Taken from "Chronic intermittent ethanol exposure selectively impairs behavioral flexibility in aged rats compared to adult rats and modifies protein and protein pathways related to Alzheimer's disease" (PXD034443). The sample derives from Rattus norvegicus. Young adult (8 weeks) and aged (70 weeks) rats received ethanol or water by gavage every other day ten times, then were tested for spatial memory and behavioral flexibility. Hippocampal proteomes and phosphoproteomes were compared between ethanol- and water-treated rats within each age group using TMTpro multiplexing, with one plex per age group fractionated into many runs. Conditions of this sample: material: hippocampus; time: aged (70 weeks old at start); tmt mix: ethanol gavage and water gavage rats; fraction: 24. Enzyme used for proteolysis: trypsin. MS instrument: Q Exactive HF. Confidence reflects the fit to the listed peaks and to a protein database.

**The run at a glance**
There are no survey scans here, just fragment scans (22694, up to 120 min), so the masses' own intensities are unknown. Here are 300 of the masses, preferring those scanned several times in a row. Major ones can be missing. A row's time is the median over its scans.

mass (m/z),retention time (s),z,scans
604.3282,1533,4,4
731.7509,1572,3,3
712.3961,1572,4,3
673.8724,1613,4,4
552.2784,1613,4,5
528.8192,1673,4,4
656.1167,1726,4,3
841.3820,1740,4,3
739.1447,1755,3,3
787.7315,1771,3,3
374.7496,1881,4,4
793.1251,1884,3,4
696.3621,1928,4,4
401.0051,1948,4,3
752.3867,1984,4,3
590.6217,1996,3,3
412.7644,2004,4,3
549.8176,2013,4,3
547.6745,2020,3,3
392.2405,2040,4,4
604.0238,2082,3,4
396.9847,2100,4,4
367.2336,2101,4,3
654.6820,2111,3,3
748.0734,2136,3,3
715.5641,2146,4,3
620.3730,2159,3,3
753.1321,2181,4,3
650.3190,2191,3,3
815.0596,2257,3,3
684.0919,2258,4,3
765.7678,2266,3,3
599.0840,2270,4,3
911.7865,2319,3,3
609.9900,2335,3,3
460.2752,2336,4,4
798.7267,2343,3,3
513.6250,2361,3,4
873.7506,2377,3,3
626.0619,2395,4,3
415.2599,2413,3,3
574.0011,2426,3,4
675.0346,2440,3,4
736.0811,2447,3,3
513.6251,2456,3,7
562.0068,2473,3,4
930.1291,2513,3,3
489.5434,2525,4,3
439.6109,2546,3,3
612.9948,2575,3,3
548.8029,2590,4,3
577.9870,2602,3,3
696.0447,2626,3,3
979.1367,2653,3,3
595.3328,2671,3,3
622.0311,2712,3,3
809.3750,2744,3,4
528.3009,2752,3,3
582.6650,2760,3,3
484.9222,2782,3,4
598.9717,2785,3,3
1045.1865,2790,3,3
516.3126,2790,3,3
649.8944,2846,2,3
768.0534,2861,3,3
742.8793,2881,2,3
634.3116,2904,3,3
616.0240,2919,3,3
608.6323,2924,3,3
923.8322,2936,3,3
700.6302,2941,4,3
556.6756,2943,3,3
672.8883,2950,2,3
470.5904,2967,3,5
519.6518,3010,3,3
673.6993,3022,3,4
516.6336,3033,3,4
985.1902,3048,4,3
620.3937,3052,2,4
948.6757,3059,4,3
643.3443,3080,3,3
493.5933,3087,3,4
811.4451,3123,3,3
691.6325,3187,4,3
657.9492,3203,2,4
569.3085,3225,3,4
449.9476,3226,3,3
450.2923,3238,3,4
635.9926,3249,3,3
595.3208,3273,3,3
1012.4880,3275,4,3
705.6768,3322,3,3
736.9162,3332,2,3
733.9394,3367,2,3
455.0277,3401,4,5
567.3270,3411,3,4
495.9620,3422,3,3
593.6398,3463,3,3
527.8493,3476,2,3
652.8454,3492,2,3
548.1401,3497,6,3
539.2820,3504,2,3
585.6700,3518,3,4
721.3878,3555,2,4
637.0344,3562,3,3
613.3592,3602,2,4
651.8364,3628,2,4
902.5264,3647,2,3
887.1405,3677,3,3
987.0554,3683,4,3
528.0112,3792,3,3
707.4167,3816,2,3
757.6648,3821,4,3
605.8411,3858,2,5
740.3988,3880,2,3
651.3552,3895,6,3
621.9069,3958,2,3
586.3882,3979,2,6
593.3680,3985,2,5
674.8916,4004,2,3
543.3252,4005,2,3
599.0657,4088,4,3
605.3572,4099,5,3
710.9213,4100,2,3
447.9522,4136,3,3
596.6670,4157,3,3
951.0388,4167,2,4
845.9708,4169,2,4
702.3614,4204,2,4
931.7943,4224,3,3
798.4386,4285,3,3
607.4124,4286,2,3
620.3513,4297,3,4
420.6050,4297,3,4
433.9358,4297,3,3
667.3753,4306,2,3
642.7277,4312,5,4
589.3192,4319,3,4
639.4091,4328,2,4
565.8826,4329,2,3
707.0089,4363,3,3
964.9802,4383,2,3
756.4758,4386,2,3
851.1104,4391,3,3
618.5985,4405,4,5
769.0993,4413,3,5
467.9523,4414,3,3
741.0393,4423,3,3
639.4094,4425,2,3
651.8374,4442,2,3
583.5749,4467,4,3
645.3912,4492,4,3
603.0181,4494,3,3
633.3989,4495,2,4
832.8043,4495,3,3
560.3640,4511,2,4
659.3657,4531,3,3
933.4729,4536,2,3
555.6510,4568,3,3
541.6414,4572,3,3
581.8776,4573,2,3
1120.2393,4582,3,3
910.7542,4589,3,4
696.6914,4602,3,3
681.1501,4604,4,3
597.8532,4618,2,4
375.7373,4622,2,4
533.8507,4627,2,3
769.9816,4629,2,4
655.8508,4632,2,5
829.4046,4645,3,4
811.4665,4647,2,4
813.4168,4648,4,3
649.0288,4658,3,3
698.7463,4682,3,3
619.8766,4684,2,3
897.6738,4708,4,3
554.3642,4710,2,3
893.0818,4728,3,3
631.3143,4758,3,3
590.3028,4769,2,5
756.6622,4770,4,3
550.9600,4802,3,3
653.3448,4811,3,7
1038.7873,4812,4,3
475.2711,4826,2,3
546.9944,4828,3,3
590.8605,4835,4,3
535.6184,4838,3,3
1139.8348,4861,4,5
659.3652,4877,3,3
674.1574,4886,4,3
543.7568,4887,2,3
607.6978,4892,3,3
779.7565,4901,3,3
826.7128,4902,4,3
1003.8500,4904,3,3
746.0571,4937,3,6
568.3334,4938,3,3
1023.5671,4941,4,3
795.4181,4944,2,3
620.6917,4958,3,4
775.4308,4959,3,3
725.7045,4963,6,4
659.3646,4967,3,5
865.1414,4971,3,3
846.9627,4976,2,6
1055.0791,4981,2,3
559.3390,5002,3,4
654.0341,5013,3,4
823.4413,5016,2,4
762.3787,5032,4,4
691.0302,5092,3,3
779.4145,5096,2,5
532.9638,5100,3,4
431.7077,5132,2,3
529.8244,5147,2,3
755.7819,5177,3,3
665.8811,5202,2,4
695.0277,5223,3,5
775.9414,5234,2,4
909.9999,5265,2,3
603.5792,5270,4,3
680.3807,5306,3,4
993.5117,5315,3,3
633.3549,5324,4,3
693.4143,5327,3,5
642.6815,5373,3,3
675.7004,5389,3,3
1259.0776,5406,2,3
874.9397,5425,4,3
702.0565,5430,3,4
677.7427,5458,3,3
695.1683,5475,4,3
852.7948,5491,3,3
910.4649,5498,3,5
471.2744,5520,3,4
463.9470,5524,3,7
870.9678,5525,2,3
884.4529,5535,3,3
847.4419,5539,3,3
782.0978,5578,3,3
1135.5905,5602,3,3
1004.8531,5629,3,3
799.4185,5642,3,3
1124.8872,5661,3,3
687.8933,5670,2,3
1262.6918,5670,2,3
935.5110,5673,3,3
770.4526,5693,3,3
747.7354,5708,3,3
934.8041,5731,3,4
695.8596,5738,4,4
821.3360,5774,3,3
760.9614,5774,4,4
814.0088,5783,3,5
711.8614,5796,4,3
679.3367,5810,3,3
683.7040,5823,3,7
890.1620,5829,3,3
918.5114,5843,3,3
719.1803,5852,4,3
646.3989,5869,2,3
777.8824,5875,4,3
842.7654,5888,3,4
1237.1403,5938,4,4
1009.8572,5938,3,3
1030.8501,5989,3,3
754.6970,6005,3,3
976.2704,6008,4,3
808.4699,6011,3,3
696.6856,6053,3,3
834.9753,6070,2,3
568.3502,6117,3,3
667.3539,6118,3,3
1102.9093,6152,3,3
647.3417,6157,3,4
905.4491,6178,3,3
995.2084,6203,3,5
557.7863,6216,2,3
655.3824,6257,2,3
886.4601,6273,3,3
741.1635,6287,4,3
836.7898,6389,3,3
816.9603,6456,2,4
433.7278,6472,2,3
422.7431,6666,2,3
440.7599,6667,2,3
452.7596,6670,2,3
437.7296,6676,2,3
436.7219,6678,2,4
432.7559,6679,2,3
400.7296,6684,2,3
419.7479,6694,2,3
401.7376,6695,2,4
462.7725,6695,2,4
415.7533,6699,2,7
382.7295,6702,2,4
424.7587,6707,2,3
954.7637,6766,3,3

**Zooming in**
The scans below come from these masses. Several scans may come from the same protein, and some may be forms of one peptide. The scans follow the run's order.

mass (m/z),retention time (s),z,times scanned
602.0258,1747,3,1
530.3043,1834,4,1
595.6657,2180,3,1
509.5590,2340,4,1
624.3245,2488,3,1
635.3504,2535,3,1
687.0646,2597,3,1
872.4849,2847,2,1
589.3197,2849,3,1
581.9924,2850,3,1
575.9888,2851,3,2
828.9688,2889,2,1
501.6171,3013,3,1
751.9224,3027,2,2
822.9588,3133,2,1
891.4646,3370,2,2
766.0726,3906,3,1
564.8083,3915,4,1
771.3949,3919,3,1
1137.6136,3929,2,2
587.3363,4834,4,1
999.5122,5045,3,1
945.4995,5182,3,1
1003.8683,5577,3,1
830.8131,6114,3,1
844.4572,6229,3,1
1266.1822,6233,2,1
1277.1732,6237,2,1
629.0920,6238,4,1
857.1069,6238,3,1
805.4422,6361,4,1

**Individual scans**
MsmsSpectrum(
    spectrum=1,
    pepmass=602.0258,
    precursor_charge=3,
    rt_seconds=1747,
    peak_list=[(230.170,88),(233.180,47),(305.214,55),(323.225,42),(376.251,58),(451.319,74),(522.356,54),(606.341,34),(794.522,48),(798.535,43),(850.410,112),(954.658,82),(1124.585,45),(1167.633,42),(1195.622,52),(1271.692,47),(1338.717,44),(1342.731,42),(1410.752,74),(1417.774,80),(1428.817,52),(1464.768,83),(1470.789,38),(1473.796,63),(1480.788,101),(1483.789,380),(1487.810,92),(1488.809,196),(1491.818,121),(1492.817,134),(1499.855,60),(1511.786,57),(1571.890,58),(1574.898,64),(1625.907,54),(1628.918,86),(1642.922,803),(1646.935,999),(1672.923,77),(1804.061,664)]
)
Suggested sequence: (tmtpro)-ATEEDK(tmtpro)AK(tmtpro)
Certainty: 90%
Alternative assignments: n/a
Interpreted peaks: 451.319 y1, 522.356 y2, 954.658 y3, 1428.817 y7, 376.251 b1, 606.341 b3, 850.410 b5, 1804.061 precursor, 305.214 cleaved tag

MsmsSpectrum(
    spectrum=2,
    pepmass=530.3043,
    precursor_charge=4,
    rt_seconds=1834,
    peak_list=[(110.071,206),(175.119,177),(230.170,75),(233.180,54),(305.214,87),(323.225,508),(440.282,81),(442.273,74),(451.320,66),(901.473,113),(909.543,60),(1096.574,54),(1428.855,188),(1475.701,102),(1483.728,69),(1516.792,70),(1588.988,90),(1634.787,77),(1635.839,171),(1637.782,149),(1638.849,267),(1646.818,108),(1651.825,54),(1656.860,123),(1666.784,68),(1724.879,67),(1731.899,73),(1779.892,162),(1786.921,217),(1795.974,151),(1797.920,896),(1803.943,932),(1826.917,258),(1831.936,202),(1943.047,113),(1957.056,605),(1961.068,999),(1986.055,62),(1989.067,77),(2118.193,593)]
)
Suggested sequence: no peptide assigned

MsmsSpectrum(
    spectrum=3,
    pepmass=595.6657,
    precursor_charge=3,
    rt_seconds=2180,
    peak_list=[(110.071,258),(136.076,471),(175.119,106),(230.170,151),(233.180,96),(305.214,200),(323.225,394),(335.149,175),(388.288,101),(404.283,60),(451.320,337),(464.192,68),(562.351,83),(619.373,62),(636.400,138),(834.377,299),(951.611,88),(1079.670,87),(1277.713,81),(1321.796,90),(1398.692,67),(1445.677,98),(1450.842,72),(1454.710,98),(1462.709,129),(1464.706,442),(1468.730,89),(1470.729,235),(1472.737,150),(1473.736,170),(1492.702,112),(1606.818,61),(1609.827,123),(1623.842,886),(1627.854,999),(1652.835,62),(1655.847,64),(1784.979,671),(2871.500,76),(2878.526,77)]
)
Suggested sequence: (tmtpro)-VK(tmtpro)DQLEEC(cam)R
Certainty: 90%
Alternative assignments: n/a
Interpreted peaks: 175.119 y1, 335.149 y2, 464.192 y3, 834.377 y6, 404.283 b1, 951.611 b3, 1079.670 b4, 1321.796 b6, 1450.842 b7, 1784.979 precursor, 305.214 cleaved tag

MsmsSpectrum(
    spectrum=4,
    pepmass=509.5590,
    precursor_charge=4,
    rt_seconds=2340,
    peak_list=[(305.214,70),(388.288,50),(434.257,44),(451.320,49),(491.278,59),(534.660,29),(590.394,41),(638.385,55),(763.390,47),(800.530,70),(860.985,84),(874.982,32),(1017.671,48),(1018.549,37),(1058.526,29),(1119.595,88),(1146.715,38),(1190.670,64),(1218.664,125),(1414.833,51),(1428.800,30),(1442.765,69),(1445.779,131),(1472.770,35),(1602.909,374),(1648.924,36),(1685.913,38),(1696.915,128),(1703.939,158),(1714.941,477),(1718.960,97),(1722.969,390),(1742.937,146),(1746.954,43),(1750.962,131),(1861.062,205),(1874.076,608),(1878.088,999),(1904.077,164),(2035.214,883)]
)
Suggested sequence: (tmtpro)-EGIREETVPLRK(tmtpro)
Certainty: 90%
Alternative assignments: n/a
Interpreted peaks: 451.320 y1, 1017.671 y6, 1146.715 y7, 638.385 y8^2, 534.660 y11^3, 434.257 b1, 491.278 b2, 1018.549 b6, 1119.595 b7, 1218.664 b8, 1428.800 b10, 590.394 y2-17, 800.530 y4-17, 1414.833 y9-17, 1190.670 a8, 2035.214 precursor, 305.214 cleaved tag

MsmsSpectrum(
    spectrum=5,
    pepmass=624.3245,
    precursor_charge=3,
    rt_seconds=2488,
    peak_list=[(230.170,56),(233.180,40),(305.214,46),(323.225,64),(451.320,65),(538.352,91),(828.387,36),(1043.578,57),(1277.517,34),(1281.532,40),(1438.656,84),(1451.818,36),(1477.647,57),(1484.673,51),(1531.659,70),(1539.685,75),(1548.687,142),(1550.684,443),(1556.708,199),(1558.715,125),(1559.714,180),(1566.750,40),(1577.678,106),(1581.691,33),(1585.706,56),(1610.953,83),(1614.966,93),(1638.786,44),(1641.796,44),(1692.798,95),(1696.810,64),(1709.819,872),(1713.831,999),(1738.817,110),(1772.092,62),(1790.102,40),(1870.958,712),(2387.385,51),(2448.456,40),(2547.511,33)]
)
Suggested sequence: unidentified

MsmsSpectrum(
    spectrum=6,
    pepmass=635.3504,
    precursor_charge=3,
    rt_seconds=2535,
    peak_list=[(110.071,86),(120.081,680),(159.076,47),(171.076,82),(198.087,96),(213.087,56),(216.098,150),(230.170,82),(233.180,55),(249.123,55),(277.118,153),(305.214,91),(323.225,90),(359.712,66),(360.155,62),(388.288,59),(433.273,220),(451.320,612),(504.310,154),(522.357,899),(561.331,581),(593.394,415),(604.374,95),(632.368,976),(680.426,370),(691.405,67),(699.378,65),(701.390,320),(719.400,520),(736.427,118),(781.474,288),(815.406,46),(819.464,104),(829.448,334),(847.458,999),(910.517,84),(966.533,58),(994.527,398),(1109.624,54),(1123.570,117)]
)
Suggested sequence: (tmtpro)-QAGASQFETSAAK(tmtpro)
Certainty: 99%
Alternative assignments: n/a
Interpreted peaks: 451.320 y1, 522.357 y2, 593.394 y3, 680.426 y4, 781.474 y5, 910.517 y6, 433.273 b1, 504.310 b2, 561.331 b3, 632.368 b4, 719.400 b5, 847.458 b6, 994.527 b7, 1123.570 b8, 701.390 b5-18, 829.448 b6-18, 604.374 a4, 691.405 a5, 819.464 a6, 966.533 a7, 159.076 int AS, 198.087 int SQ-18, 216.098 int SQ, 249.123 int FE-28, 277.118 int FE, 120.081 immonium F, 305.214 cleaved tag

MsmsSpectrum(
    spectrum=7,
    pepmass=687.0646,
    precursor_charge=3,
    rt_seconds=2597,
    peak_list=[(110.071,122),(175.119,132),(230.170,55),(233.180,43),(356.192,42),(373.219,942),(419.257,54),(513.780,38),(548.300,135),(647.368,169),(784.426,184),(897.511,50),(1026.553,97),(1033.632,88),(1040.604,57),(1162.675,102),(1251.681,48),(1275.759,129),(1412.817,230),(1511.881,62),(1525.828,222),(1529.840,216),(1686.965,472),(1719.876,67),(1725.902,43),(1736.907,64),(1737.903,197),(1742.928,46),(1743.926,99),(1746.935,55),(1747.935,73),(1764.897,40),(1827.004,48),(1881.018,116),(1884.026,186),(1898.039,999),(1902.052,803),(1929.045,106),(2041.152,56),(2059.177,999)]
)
Suggested sequence: (tmtpro)-NEVHLEIK(tmtpro)DPTR
Certainty: 99%
Alternative assignments: n/a
Interpreted peaks: 175.119 y1, 373.219 y3, 1033.632 y6, 1162.675 y7, 1275.759 y8, 1412.817 y9, 1511.881 y10, 419.257 b1, 548.300 b2, 647.368 b3, 784.426 b4, 897.511 b5, 1026.553 b6, 513.780 b6^2, 1686.965 b9, 356.192 y3-17, 2059.177 precursor, 110.071 immonium H

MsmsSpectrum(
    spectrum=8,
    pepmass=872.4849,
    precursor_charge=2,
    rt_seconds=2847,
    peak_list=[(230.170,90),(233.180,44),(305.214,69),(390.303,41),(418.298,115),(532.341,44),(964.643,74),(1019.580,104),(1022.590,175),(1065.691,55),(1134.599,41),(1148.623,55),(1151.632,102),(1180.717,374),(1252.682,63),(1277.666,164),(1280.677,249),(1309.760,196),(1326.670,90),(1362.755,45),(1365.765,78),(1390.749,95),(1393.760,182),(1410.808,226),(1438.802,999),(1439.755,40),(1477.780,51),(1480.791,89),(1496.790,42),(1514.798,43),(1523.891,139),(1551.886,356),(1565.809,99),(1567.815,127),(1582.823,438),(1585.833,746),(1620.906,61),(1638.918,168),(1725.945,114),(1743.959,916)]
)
Suggested sequence: (tmtpro)-LNK(tmtpro)TDEEISS
Certainty: 99%
Alternative assignments: n/a
Interpreted peaks: 1326.670 y9, 418.298 b1, 532.341 b2, 964.643 b3, 1065.691 b4, 1180.717 b5, 1309.760 b6, 1438.802 b7, 1551.886 b8, 1638.918 b9, 1620.906 b9-18, 390.303 a1, 1410.808 a7, 1523.891 a8, 1743.959 precursor, 305.214 cleaved tag

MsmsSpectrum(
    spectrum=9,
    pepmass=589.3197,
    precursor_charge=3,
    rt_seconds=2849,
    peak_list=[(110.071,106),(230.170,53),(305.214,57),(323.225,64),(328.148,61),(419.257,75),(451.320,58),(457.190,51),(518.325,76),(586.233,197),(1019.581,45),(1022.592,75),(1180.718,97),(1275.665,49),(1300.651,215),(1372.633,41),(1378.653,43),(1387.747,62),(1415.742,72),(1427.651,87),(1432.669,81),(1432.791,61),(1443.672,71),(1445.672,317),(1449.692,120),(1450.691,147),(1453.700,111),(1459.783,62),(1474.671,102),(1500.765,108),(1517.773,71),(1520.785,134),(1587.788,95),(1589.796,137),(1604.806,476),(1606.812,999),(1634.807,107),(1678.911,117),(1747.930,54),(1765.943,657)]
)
Suggested sequence: (tmtpro)-LNK(tmtpro)TDEEISS plus a sodium ion in place of a proton (+21.982 Da), site not determined
Certainty: 35%
Alternative assignments: n/a
Interpreted peaks: 457.190 y4, 586.233 y5, 1180.718 b5, 1765.943 precursor, 305.214 cleaved tag

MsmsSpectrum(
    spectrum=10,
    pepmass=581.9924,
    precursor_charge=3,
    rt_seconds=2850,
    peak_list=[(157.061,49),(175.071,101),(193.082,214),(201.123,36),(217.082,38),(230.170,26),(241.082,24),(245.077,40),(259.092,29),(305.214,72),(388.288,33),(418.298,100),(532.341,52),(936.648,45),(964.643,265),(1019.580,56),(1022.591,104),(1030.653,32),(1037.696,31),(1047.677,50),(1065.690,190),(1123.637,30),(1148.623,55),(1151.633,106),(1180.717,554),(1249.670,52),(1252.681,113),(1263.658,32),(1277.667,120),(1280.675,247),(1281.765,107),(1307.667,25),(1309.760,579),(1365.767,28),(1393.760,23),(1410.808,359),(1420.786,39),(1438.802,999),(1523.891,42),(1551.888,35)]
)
Same neutral mass as scan 8, in a different charge state and at about the same time. The peaks in common include that scan's b1, b2, b3, b4, b5, b6, b7 and b8.
Suggested sequence: (tmtpro)-LNK(tmtpro)TDEEISS
Certainty: 99%
Alternative assignments: n/a
Interpreted peaks: 193.082 y2, 418.298 b1, 532.341 b2, 964.643 b3, 1065.690 b4, 1180.717 b5, 1309.760 b6, 1438.802 b7, 1551.888 b8, 175.071 y2-18, 1047.677 b4-18, 1420.786 b7-18, 936.648 a3, 1037.696 a4, 1281.765 a6, 1410.808 a7, 1523.891 a8, 201.123 int IS, 217.082 int TD, 241.082 int EE-18, 245.077 int DE, 259.092 int EE, 305.214 cleaved tag

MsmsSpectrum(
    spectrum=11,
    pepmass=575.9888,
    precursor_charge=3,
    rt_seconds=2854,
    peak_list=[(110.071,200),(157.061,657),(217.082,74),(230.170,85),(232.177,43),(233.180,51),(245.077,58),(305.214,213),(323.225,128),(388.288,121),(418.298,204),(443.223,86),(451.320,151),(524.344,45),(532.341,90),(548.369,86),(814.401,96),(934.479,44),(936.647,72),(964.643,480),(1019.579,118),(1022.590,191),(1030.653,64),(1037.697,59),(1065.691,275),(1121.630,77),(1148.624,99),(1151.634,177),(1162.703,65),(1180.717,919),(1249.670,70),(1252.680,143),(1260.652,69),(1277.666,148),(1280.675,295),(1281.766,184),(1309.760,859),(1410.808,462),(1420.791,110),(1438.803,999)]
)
Suggested sequence: (tmtpro)-LNK(tmtpro)TDEEIS(-h2o)S
Certainty: 45%
Alternative assignments: (tmtpro)-LNK(tmtpro)TDEEISS(-h2o) (45%)
The fragments leave the site open.
Interpreted peaks, assuming the first: 418.298 b1, 532.341 b2, 964.643 b3, 1065.691 b4, 1180.717 b5, 1309.760 b6, 1438.803 b7, 157.061 y2-18, 524.344 b4-18^2, 1162.703 b5-18, 1420.791 b7-18, 936.647 a3, 1037.697 a4, 1281.766 a6, 1410.808 a7, 217.082 int TD, 245.077 int DE, 305.214 cleaved tag

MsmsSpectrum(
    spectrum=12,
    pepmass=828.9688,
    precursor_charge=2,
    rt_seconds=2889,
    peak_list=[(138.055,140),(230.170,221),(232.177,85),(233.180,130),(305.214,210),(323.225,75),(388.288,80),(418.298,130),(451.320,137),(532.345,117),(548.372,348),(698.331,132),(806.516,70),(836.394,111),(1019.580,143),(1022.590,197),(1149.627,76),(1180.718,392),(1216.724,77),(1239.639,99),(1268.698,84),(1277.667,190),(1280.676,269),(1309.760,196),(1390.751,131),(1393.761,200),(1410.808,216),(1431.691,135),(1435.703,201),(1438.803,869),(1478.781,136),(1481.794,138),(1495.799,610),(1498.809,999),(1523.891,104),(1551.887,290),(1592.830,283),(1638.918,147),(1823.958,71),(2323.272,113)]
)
Compared with scan 8, the neutral mass is about 87.03 Da lighter. The peaks in common include scan 8's b1, b2, b5, b6, b7 and b8. Shifted by that mass: that scan's y9 to 1239.639 (y8 here).
Suggested sequence: (tmtpro)-LNK(tmtpro)TDEEIS
Certainty: 99%
Alternative assignments: n/a
Interpreted peaks: 1239.639 y8, 418.298 b1, 532.345 b2, 1180.718 b5, 1309.760 b6, 1438.803 b7, 1551.887 b8, 1410.808 a7, 1523.891 a8, 305.214 cleaved tag

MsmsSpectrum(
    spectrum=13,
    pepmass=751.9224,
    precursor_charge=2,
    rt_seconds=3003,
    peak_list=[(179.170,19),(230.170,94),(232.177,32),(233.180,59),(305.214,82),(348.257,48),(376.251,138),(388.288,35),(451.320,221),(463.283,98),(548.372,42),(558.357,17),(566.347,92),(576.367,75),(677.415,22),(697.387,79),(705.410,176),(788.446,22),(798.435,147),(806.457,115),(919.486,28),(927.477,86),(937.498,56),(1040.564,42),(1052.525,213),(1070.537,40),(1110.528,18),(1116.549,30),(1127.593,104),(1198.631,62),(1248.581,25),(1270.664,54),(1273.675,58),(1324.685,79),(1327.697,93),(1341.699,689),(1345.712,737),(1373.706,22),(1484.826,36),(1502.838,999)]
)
Suggested sequence: (tmtpro)-ASLETMDK(tmtpro)
Certainty: 99%
Alternative assignments: n/a
Interpreted peaks: 451.320 y1, 566.347 y2, 697.387 y3, 798.435 y4, 927.477 y5, 1040.564 y6, 1127.593 y7, 376.251 b1, 463.283 b2, 576.367 b3, 705.410 b4, 806.457 b5, 937.498 b6, 1052.525 b7, 558.357 b3-18, 788.446 b5-18, 919.486 b6-18, 348.257 a1, 548.372 a3, 677.415 a4, 1502.838 precursor, 305.214 cleaved tag

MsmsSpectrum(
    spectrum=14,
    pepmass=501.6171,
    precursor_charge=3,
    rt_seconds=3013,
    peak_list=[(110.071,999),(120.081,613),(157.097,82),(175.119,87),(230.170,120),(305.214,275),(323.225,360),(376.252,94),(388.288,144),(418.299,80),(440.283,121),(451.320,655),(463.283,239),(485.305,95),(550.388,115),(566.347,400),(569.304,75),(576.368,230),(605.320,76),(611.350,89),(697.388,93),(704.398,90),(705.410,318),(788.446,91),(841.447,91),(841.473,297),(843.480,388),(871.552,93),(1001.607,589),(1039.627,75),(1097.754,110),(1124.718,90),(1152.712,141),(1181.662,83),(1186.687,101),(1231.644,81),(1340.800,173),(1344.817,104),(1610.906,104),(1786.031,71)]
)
Same neutral mass as scan 13, in a different charge state and at about the same time. Shared peaks include that scan's b1, b2, b3, b4, y1, y2 and y3.
Suggested sequence: (tmtpro)-ASLETMDK(tmtpro)
Certainty: 99%
Alternative assignments: n/a
Interpreted peaks: 451.320 y1, 566.347 y2, 697.388 y3, 376.252 b1, 463.283 b2, 576.368 b3, 705.410 b4, 788.446 b5-18, 305.214 cleaved tag

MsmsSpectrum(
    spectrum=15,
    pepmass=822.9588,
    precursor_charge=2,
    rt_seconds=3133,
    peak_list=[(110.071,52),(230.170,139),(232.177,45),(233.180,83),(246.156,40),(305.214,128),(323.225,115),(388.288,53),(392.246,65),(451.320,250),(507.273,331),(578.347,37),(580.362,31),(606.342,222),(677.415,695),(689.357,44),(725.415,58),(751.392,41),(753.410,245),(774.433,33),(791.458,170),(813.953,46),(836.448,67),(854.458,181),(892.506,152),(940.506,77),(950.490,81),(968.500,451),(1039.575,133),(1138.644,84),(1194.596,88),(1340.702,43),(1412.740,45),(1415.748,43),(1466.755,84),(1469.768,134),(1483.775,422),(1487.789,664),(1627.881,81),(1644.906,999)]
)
Suggested sequence: (tmtpro)-SDVFTNPEK(tmtpro)
Certainty: 99%
Alternative assignments: n/a
Interpreted peaks: 451.320 y1, 580.362 y2, 677.415 y3, 791.458 y4, 892.506 y5, 1039.575 y6, 1138.644 y7, 392.246 b1, 507.273 b2, 606.342 b3, 753.410 b4, 854.458 b5, 968.500 b6, 1194.596 b8, 774.433 y4-17, 836.448 b5-18, 950.490 b6-18, 578.347 a3, 725.415 a4, 940.506 a6, 813.953 precursor-18^2, 1644.906 precursor, 305.214 cleaved tag

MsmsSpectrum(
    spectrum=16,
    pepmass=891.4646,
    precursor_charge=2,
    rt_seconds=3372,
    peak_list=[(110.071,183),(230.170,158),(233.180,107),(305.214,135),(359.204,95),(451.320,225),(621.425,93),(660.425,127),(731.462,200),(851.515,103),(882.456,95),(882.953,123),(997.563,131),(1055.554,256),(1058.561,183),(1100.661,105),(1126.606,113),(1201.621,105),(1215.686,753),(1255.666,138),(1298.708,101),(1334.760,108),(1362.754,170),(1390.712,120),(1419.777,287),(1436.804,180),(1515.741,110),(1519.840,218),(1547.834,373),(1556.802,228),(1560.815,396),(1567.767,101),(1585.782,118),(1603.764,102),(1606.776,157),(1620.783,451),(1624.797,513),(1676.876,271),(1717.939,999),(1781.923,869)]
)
Suggested sequence: (tmtpro)-K(tmtpro)FSEDFGQES
Certainty: 98%
Alternative assignments: n/a
Interpreted peaks: 1100.661 b4, 1215.686 b5, 1362.754 b6, 1419.777 b7, 1547.834 b8, 1676.876 b9, 1334.760 a6, 1519.840 a8, 882.456 precursor-18^2, 882.953 precursor-17^2, 1781.923 precursor, 305.214 cleaved tag

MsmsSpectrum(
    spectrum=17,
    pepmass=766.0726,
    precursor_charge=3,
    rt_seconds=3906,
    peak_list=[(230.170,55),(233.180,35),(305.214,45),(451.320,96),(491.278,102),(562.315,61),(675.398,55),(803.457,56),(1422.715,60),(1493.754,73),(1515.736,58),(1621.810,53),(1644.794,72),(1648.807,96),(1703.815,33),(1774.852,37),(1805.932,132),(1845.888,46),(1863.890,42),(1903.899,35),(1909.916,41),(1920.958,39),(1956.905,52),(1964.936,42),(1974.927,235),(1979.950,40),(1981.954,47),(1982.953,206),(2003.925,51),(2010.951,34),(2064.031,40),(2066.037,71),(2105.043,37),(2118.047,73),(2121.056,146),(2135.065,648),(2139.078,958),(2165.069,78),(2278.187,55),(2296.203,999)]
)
Suggested sequence: (tmtpro)-ADALQAGASQFETSAAK(tmtpro) with a sodium ion in place of a proton (+21.982 Da) (unlocalised)
Certainty: 90%
Alternative assignments: n/a
Interpreted peaks: 451.320 y1, 1422.715 y11, 1493.754 y12, 1621.810 y13, 1805.932 y15, 1920.958 y16, 491.278 b2, 562.315 b3, 675.398 b4, 803.457 b5, 1515.736 b12, 1703.815 b14, 1774.852 b15, 1845.888 b16, 2296.203 precursor, 305.214 cleaved tag

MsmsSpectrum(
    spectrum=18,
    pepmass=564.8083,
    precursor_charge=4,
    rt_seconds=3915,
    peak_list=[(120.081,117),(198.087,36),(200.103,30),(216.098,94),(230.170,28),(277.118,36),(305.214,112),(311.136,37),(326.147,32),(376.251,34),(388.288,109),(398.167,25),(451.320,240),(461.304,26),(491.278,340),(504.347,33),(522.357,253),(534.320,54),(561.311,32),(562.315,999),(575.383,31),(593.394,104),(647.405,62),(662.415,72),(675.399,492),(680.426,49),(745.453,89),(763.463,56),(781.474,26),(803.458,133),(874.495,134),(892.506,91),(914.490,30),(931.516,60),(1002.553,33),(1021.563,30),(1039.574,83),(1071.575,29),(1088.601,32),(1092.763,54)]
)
Relative to scan 17, the neutral mass is about 39.99 Da lighter. Shared peaks include that scan's b2, b3, b4, b5 and y1.
Suggested sequence: (tmtpro)-ADALQAGASQFET(-h2o)SAAK(tmtpro)
Certainty: 60%
Alternative assignments: (tmtpro)-ADALQAGASQFETS(-h2o)AAK(tmtpro) (15%); (tmtpro)-ADALQAGASQFE(-h2o)TSAAK(tmtpro) (10%)
The fragments leave the site open.
Interpreted peaks, assuming the first: 451.320 y1, 522.357 y2, 593.394 y3, 680.426 y4, 763.463 y5, 892.506 y6, 1039.574 y7, 376.251 b1, 491.278 b2, 562.315 b3, 675.399 b4, 803.458 b5, 874.495 b6, 931.516 b7, 1002.553 b8, 504.347 y2-18, 575.383 y3-18, 662.415 y4-18, 745.453 y5-18, 1021.563 y7-18, 914.490 b7-17, 1071.575 b9-18, 534.320 a3, 647.405 a4, 198.087 int SQ-18, 200.103 int QA, 216.098 int SQ, 277.118 int FE, 120.081 immonium F, 305.214 cleaved tag

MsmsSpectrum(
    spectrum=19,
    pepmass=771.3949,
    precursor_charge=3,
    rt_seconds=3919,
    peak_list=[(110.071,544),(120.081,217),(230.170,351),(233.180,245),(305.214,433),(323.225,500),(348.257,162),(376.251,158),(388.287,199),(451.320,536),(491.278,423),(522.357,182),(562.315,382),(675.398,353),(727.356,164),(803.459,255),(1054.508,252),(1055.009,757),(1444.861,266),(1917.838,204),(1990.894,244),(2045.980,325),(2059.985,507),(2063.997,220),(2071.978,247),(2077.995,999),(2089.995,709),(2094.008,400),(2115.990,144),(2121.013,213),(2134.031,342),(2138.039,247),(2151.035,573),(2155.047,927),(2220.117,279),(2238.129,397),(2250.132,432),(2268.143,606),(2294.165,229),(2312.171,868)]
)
Suggested sequence: (tmtpro)-ADALQAGASQFETSAAK(tmtpro) + a calcium ion in place of two protons (+37.947 Da) (site open)
Certainty: 40%
Alternative assignments: n/a
Interpreted peaks: 451.320 y1, 522.357 y2, 376.251 b1, 491.278 b2, 562.315 b3, 675.398 b4, 803.459 b5, 348.257 a1, 2312.171 precursor, 120.081 immonium F, 305.214 cleaved tag

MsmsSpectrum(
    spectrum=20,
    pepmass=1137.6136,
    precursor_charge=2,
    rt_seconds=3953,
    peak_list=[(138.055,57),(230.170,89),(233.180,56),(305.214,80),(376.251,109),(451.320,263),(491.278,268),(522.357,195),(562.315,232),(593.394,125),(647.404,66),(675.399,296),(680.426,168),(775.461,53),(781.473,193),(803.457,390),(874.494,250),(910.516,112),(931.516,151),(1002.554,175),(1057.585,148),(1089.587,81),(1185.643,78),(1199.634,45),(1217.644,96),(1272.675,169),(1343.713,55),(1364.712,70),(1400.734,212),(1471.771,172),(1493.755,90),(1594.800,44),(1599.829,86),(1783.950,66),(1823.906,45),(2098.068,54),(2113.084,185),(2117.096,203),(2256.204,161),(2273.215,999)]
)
Against scan 17, the neutral mass is about 21.98 Da lighter. Shared peaks include scan 17's b2, b3, b4, b5 and y1. Moved by the same mass: that scan's b12 to 1493.755, b16 to 1823.906, y11 to 1400.734, y12 to 1471.771, y13 to 1599.829.
Suggested sequence: (tmtpro)-ADALQAGASQFETSAAK(tmtpro)
Certainty: 99%
Alternative assignments: n/a
Interpreted peaks: 451.320 y1, 522.357 y2, 593.394 y3, 680.426 y4, 781.473 y5, 910.516 y6, 1057.585 y7, 1185.643 y8, 1272.675 y9, 1343.713 y10, 1400.734 y11, 1471.771 y12, 1599.829 y13, 1783.950 y15, 376.251 b1, 491.278 b2, 562.315 b3, 675.399 b4, 803.457 b5, 874.494 b6, 931.516 b7, 1002.554 b8, 1089.587 b9, 1217.644 b10, 1364.712 b11, 1493.755 b12, 1594.800 b13, 1823.906 b16, 1199.634 b10-18, 647.404 a4, 775.461 a5, 305.214 cleaved tag

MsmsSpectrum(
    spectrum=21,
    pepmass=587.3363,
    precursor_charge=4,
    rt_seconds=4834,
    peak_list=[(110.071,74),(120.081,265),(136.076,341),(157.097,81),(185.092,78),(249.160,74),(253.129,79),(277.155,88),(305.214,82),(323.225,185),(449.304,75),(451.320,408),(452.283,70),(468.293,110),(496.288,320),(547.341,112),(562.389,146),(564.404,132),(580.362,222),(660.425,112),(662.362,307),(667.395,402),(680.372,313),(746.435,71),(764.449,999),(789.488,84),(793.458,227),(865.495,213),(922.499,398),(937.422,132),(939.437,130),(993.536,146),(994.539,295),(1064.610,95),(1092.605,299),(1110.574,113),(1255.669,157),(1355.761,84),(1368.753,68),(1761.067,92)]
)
Suggested sequence: REPLPSLEAVYLITPSEK(tmtpro)
Certainty: 99%
Alternative assignments: n/a
Interpreted peaks: 451.320 y1, 580.362 y2, 667.395 y3, 764.449 y4, 865.495 y5, 496.288 b4, 680.372 b6, 793.458 b7, 922.499 b8, 993.536 b9, 1092.605 b10, 1255.669 b11, 1368.753 b12, 746.435 y4-18, 662.362 b6-18, 468.293 a4, 1064.610 a10, 157.097 int PS-28, 185.092 int PS, 249.160 int YL-28, 277.155 int YL, 136.076 immonium Y, 305.214 cleaved tag

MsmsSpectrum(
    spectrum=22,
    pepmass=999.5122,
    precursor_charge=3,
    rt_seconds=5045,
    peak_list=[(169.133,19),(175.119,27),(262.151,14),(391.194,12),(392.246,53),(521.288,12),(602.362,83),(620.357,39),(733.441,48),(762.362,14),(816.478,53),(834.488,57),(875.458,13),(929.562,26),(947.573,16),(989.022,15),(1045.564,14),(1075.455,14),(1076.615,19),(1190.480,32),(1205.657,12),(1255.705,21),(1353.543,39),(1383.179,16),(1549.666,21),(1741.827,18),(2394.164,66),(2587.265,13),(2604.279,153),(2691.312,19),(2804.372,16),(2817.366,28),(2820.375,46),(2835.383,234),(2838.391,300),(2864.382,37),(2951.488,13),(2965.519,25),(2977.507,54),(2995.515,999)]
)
Suggested sequence: (tmtpro)-SPGGSSGGEGALIGSGGSPLGLGTDIGGSIR plus a sodium ion in place of a proton (+21.982 Da), site not determined
Certainty: 40%
Alternative assignments: n/a
Interpreted peaks: 175.119 y1, 602.362 y6, 875.458 y9, 1045.564 y11, 1255.705 y13, 392.246 b1, 1741.827 b18, 2587.265 y30-18, 2604.279 b28-18, 2691.312 b29-18

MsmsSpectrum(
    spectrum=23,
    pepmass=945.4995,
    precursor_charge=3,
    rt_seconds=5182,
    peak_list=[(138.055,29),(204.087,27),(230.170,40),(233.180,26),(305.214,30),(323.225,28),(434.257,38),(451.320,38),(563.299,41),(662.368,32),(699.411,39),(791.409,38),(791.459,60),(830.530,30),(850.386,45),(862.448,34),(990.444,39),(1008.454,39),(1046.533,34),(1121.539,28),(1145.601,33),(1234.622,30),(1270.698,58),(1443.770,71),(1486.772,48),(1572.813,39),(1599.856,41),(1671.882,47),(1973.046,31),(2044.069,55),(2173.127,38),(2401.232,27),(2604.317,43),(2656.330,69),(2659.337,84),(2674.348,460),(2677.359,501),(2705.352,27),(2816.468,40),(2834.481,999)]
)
Suggested sequence: (tmtpro)-EEVEATTVVEWFYRPEGGK(tmtpro)
Certainty: 99%
Alternative assignments: n/a
Interpreted peaks: 451.320 y1, 791.459 y5, 1443.770 y9, 1572.813 y10, 1671.882 y11, 1973.046 y14, 2173.127 y16, 2401.232 y18, 434.257 b1, 563.299 b2, 662.368 b3, 791.409 b4, 862.448 b5, 1046.533 b7-18, 1145.601 b8-18, 2834.481 precursor, 305.214 cleaved tag

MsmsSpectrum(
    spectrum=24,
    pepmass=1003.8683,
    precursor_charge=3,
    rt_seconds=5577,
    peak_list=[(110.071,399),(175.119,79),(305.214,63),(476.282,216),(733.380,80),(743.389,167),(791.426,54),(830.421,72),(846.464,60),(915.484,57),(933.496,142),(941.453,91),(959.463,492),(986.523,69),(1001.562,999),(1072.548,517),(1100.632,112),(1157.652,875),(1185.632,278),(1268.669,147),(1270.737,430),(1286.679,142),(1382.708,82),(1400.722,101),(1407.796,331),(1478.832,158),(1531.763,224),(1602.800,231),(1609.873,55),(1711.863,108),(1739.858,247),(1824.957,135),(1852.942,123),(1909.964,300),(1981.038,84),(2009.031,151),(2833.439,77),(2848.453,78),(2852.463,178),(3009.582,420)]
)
Suggested sequence: (tmtpro)-PPEDSEIITNMAHLGVPIVTDSTLR
Certainty: 99%
Alternative assignments: n/a
Interpreted peaks: 175.119 y1, 476.282 y4, 791.426 y7, 1001.562 y9, 1100.632 y10, 1157.652 y11, 1270.737 y12, 1407.796 y13, 1478.832 y14, 1609.873 y15, 1824.957 y17, 743.389 b4, 830.421 b5, 959.463 b6, 1072.548 b7, 1185.632 b8, 1286.679 b9, 1400.722 b10, 1531.763 b11, 1602.800 b12, 1739.858 b13, 1852.942 b14, 1909.964 b15, 2009.031 b16, 941.453 b6-18, 1268.669 b9-18, 1382.708 b10-18, 1711.863 a13, 1981.038 a16, 3009.582 precursor, 110.071 immonium H, 305.214 cleaved tag

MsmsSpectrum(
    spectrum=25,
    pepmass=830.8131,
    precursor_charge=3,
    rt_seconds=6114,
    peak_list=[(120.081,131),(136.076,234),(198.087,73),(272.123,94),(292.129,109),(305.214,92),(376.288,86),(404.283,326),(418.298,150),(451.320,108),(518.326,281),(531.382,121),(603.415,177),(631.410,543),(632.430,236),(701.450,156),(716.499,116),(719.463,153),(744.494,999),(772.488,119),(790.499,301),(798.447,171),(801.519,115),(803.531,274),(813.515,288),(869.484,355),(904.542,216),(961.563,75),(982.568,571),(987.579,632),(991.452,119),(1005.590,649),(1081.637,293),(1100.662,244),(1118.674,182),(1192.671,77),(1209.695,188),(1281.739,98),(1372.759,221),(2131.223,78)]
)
Suggested sequence: (tmtpro)-ILTSANTLYQVIANRPALLD
Certainty: 99%
Alternative assignments: n/a
Interpreted peaks: 798.447 y7, 869.484 y8, 982.568 y9, 1081.637 y10, 1209.695 y11, 1372.759 y12, 418.298 b1, 531.382 b2, 632.430 b3, 719.463 b4, 790.499 b5, 904.542 b6, 1005.590 b7, 1118.674 b8, 1281.739 b9, 2131.223 b17, 1192.671 y11-17, 701.450 b4-18, 772.488 b5-18, 987.579 b7-18, 1100.662 b8-18, 292.129 int YQ, 136.076 immonium Y, 305.214 cleaved tag

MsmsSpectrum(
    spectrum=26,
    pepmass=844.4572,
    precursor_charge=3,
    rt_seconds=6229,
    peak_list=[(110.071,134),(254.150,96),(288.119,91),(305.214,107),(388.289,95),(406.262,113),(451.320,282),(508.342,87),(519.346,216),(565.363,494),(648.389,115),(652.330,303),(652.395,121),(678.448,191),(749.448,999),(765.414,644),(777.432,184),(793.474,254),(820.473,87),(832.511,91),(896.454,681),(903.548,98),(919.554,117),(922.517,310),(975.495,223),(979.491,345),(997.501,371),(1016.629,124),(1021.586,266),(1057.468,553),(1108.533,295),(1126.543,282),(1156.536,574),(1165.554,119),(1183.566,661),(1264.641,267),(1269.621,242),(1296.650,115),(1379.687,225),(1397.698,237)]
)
Suggested sequence: (tmtpro)-MTDIMTEGITIVEDINK(tmtpro)
Certainty: 98%
Alternative assignments: n/a
Interpreted peaks: 451.320 y1, 565.363 y2, 678.448 y3, 793.474 y4, 922.517 y5, 1021.586 y6, 652.330 b3, 765.414 b4, 896.454 b5, 997.501 b6, 1126.543 b7, 1183.566 b8, 1296.650 b9, 1397.698 b10, 979.491 b6-18, 1108.533 b7-18, 1165.554 b8-18, 1379.687 b10-18, 288.119 int TEG, 305.214 cleaved tag

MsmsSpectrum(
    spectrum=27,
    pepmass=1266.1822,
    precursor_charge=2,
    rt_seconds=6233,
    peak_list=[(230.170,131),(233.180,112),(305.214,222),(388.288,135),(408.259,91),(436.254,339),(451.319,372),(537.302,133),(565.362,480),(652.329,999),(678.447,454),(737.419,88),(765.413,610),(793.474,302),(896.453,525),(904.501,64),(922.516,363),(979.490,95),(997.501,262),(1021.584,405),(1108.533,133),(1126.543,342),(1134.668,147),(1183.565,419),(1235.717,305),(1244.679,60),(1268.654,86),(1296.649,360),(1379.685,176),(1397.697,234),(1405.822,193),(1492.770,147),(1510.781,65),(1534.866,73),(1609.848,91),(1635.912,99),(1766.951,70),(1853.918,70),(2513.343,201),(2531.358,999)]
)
Same neutral mass as scan 26, at another charge and at about the same time. Recurring here: scan 26's b9, b10, y1, y2, y3, y4, y5 and y6.
Suggested sequence: (tmtpro)-MTDIMTEGITIVEDINK(tmtpro)
Certainty: 99%
Alternative assignments: n/a
Interpreted peaks: 451.319 y1, 565.362 y2, 678.447 y3, 793.474 y4, 922.516 y5, 1021.584 y6, 1134.668 y7, 1235.717 y8, 1405.822 y10, 1534.866 y11, 1635.912 y12, 1766.951 y13, 436.254 b1, 537.302 b2, 652.329 b3, 765.413 b4, 896.453 b5, 997.501 b6, 1126.543 b7, 1183.565 b8, 1296.649 b9, 1397.697 b10, 1510.781 b11, 1609.848 b12, 1853.918 b14, 904.501 y5-18, 979.490 b6-18, 1108.533 b7-18, 1379.685 b10-18, 1492.770 b11-18, 408.259 a1, 737.419 a4, 1268.654 a9, 2531.358 precursor, 305.214 cleaved tag

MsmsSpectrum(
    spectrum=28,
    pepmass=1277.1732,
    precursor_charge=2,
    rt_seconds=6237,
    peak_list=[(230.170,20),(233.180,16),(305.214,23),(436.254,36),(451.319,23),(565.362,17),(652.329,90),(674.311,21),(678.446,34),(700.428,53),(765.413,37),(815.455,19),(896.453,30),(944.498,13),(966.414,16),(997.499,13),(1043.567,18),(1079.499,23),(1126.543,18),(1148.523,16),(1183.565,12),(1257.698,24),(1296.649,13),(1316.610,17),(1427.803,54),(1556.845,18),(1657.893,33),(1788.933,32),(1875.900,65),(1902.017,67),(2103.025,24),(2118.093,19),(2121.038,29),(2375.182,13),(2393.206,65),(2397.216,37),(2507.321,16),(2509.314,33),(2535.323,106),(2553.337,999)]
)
Against scan 27, the neutral mass is about 21.98 Da heavier. Recurring here: that scan's b5, b6, b7, b8, b9, y1, y2 and y3. Moved by the same mass: scan 27's b14 to 1875.900, y5 to 944.498, y6 to 1043.567, y8 to 1257.698, y10 to 1427.803.
Suggested sequence: (tmtpro)-MTDIMTEGITIVEDINK(tmtpro) plus a sodium ion in place of a proton (+21.982 Da), site not determined
Certainty: 90%
Alternative assignments: n/a
Interpreted peaks: 451.319 y1, 565.362 y2, 678.446 y3, 944.498 y5, 1043.567 y6, 1257.698 y8, 1427.803 y10, 1556.845 y11, 1657.893 y12, 1788.933 y13, 1902.017 y14, 2118.093 y16, 436.254 b1, 652.329 b3, 765.413 b4, 896.453 b5, 997.499 b6, 1126.543 b7, 1183.565 b8, 1296.649 b9, 1875.900 b14, 2103.025 b16, 2553.337 precursor, 305.214 cleaved tag

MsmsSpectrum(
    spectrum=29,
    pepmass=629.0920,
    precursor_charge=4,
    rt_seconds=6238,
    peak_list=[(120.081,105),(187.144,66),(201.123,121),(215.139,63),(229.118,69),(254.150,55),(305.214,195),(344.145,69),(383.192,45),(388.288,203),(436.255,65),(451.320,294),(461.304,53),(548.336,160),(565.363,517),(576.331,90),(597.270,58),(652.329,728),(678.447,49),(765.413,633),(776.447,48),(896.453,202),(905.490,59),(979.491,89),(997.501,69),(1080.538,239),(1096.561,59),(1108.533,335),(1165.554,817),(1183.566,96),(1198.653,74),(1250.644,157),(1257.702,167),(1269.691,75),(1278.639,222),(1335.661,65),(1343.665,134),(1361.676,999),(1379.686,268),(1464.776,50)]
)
Suggested sequence: no confident match

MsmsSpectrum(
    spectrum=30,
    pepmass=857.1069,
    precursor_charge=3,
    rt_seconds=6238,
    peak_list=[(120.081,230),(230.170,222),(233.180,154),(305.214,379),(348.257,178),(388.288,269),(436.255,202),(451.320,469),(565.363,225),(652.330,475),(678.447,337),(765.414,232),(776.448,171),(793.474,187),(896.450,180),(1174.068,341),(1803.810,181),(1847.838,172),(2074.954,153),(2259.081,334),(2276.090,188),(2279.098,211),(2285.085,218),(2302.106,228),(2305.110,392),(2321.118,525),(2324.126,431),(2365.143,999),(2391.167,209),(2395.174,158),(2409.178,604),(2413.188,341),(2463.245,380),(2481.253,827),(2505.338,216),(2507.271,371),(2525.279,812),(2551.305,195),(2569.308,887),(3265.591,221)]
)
Relative to scan 27, this peptide measures about 37.95 Da heavier. Recurring here: scan 27's b1, b3, b4, b5, y1, y2, y3 and y4.
Suggested sequence: (tmtpro)-MTDIMTEGITIVEDINK(tmtpro) with a calcium ion in place of two protons (+37.947 Da); the site is not settled
Certainty: 90%
Alternative assignments: n/a
Interpreted peaks: 451.320 y1, 565.363 y2, 678.447 y3, 793.474 y4, 436.255 b1, 652.330 b3, 765.414 b4, 896.450 b5, 776.448 y4-17, 2569.308 precursor, 305.214 cleaved tag

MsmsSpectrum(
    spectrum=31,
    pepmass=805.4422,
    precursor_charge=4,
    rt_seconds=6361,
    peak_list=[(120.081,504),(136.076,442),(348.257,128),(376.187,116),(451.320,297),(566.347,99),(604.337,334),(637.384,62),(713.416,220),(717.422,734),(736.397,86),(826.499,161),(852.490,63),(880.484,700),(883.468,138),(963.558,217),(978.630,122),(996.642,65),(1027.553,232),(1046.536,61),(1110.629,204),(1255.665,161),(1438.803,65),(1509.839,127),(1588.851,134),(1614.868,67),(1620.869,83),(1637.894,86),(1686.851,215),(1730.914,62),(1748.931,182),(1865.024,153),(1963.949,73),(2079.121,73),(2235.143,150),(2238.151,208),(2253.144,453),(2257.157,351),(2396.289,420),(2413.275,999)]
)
Suggested sequence: (tmtpro)-NANLYFLDVVQQANTIFHLFDK(tmtpro)
Certainty: 99%
Alternative assignments: n/a
Interpreted peaks: 451.320 y1, 566.347 y2, 713.416 y3, 826.499 y4, 963.558 y5, 1110.629 y6, 1438.803 y9, 1509.839 y10, 1637.894 y11, 1865.024 y13, 2079.121 y15, 604.337 b3, 717.422 b4, 880.484 b5, 1027.553 b6, 1255.665 b8, 1620.869 y11-17, 1748.931 y12-17, 852.490 a5, 376.187 int FLD, 120.081 immonium F, 136.076 immonium Y

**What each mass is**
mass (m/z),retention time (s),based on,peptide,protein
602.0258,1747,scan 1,(tmtpro)-ATEEDK(tmtpro)AK(tmtpro),Vps4a
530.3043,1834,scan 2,no label,-
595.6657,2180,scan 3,(tmtpro)-VK(tmtpro)DQLEEC(cam)R,Exoc5
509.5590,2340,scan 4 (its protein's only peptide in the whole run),(tmtpro)-EGIREETVPLRK(tmtpro),Psmb1 (rests on one peptide)
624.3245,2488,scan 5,no label,-
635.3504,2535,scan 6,(tmtpro)-QAGASQFETSAAK(tmtpro),Vamp2 (or a close relative)
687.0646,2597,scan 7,(tmtpro)-NEVHLEIK(tmtpro)DPTR,Nrcam
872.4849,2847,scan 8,(tmtpro)-LNK(tmtpro)TDEEISS,Stxbp1
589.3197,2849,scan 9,"(tmtpro)-LNK(tmtpro)TDEEISS and a sodium ion in place of a proton (+21.982 Da), position not fixed by the fragments (only a guess)","Stxbp1, if the peptide is right"
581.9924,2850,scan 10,(tmtpro)-LNK(tmtpro)TDEEISS,Stxbp1
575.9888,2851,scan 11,(tmtpro)-LNK(tmtpro)TDEEIS(-h2o)S (site uncertain),Stxbp1
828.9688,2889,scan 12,(tmtpro)-LNK(tmtpro)TDEEIS,Stxbp1
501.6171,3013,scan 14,(tmtpro)-ASLETMDK(tmtpro),Faah
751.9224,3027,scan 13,(tmtpro)-ASLETMDK(tmtpro),Faah
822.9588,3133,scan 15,(tmtpro)-SDVFTNPEK(tmtpro),Exoc5
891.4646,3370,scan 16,(tmtpro)-K(tmtpro)FSEDFGQES,Vps4a
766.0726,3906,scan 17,(tmtpro)-ADALQAGASQFETSAAK(tmtpro) + a sodium ion in place of a proton (+21.982 Da) (site open),Vamp2 (or a close relative)
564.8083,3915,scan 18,(tmtpro)-ADALQAGASQFET(-h2o)SAAK(tmtpro) (site uncertain),Vamp2 (or a close relative)
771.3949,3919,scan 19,"(tmtpro)-ADALQAGASQFETSAAK(tmtpro) and a calcium ion in place of two protons (+37.947 Da), position not fixed by the fragments (only a guess)","Vamp2 (or a close relative), if the peptide is right"
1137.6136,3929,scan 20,(tmtpro)-ADALQAGASQFETSAAK(tmtpro),Vamp2 (or a close relative)
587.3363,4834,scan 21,REPLPSLEAVYLITPSEK(tmtpro),Stxbp1
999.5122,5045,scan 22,(tmtpro)-SPGGSSGGEGALIGSGGSPLGLGTDIGGSIR with a sodium ion in place of a proton (+21.982 Da) (unlocalised) (only a guess),"Faah, if the peptide is right"
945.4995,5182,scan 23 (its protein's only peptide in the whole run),(tmtpro)-EEVEATTVVEWFYRPEGGK(tmtpro),Scn3b (rests on one peptide)
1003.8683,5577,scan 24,(tmtpro)-PPEDSEIITNMAHLGVPIVTDSTLR,Stxbp1
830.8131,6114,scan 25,(tmtpro)-ILTSANTLYQVIANRPALLD,Nrcam
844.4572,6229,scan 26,(tmtpro)-MTDIMTEGITIVEDINK(tmtpro),Stxbp1
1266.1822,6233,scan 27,(tmtpro)-MTDIMTEGITIVEDINK(tmtpro),Stxbp1
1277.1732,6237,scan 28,"(tmtpro)-MTDIMTEGITIVEDINK(tmtpro), carrying a sodium ion in place of a proton (+21.982 Da) at an undetermined site",Stxbp1
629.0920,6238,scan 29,no label,-
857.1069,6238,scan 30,"(tmtpro)-MTDIMTEGITIVEDINK(tmtpro) and a calcium ion in place of two protons (+37.947 Da), position not fixed by the fragments",Stxbp1
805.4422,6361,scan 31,(tmtpro)-NANLYFLDVVQQANTIFHLFDK(tmtpro),Exoc5

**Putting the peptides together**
- Scans 1 and 16: 2 peptides of Vacuolar protein sorting-associated protein 4A (Vps4a, Q793F9). These scans cover residues 16-23 and 428-437 of its 437 residues.
- Scans 3, 15 and 31: 3 peptides of Exocyst complex component 5 (Exoc5, P97878). These scans cover residues 147-155, 288-296 and 477-498 of its 708 residues.
- Scans 6, 17, 18 and 20: 2 peptides of Vesicle-associated membrane protein 2 (Vamp2, P63045). These scans cover residues 67-83 of its 116 residues. Each could also come from a close relative. Scan 19 may belong here too.
- Scans 7 and 25: 2 peptides of Neuronal cell adhesion molecule (Nrcam, P97686). These scans cover residues 456-475 and 536-547 of its 1214 residues.
- Scans 8, 10, 11, 12, 21, 24, 26, 27, 28 and 30: 5 peptides of Syntaxin-binding protein 1 (Stxbp1, P61765). These scans cover residues 47-63, 65-82, 433-457 and 585-594 of its 594 residues. Scan 9 may belong here too.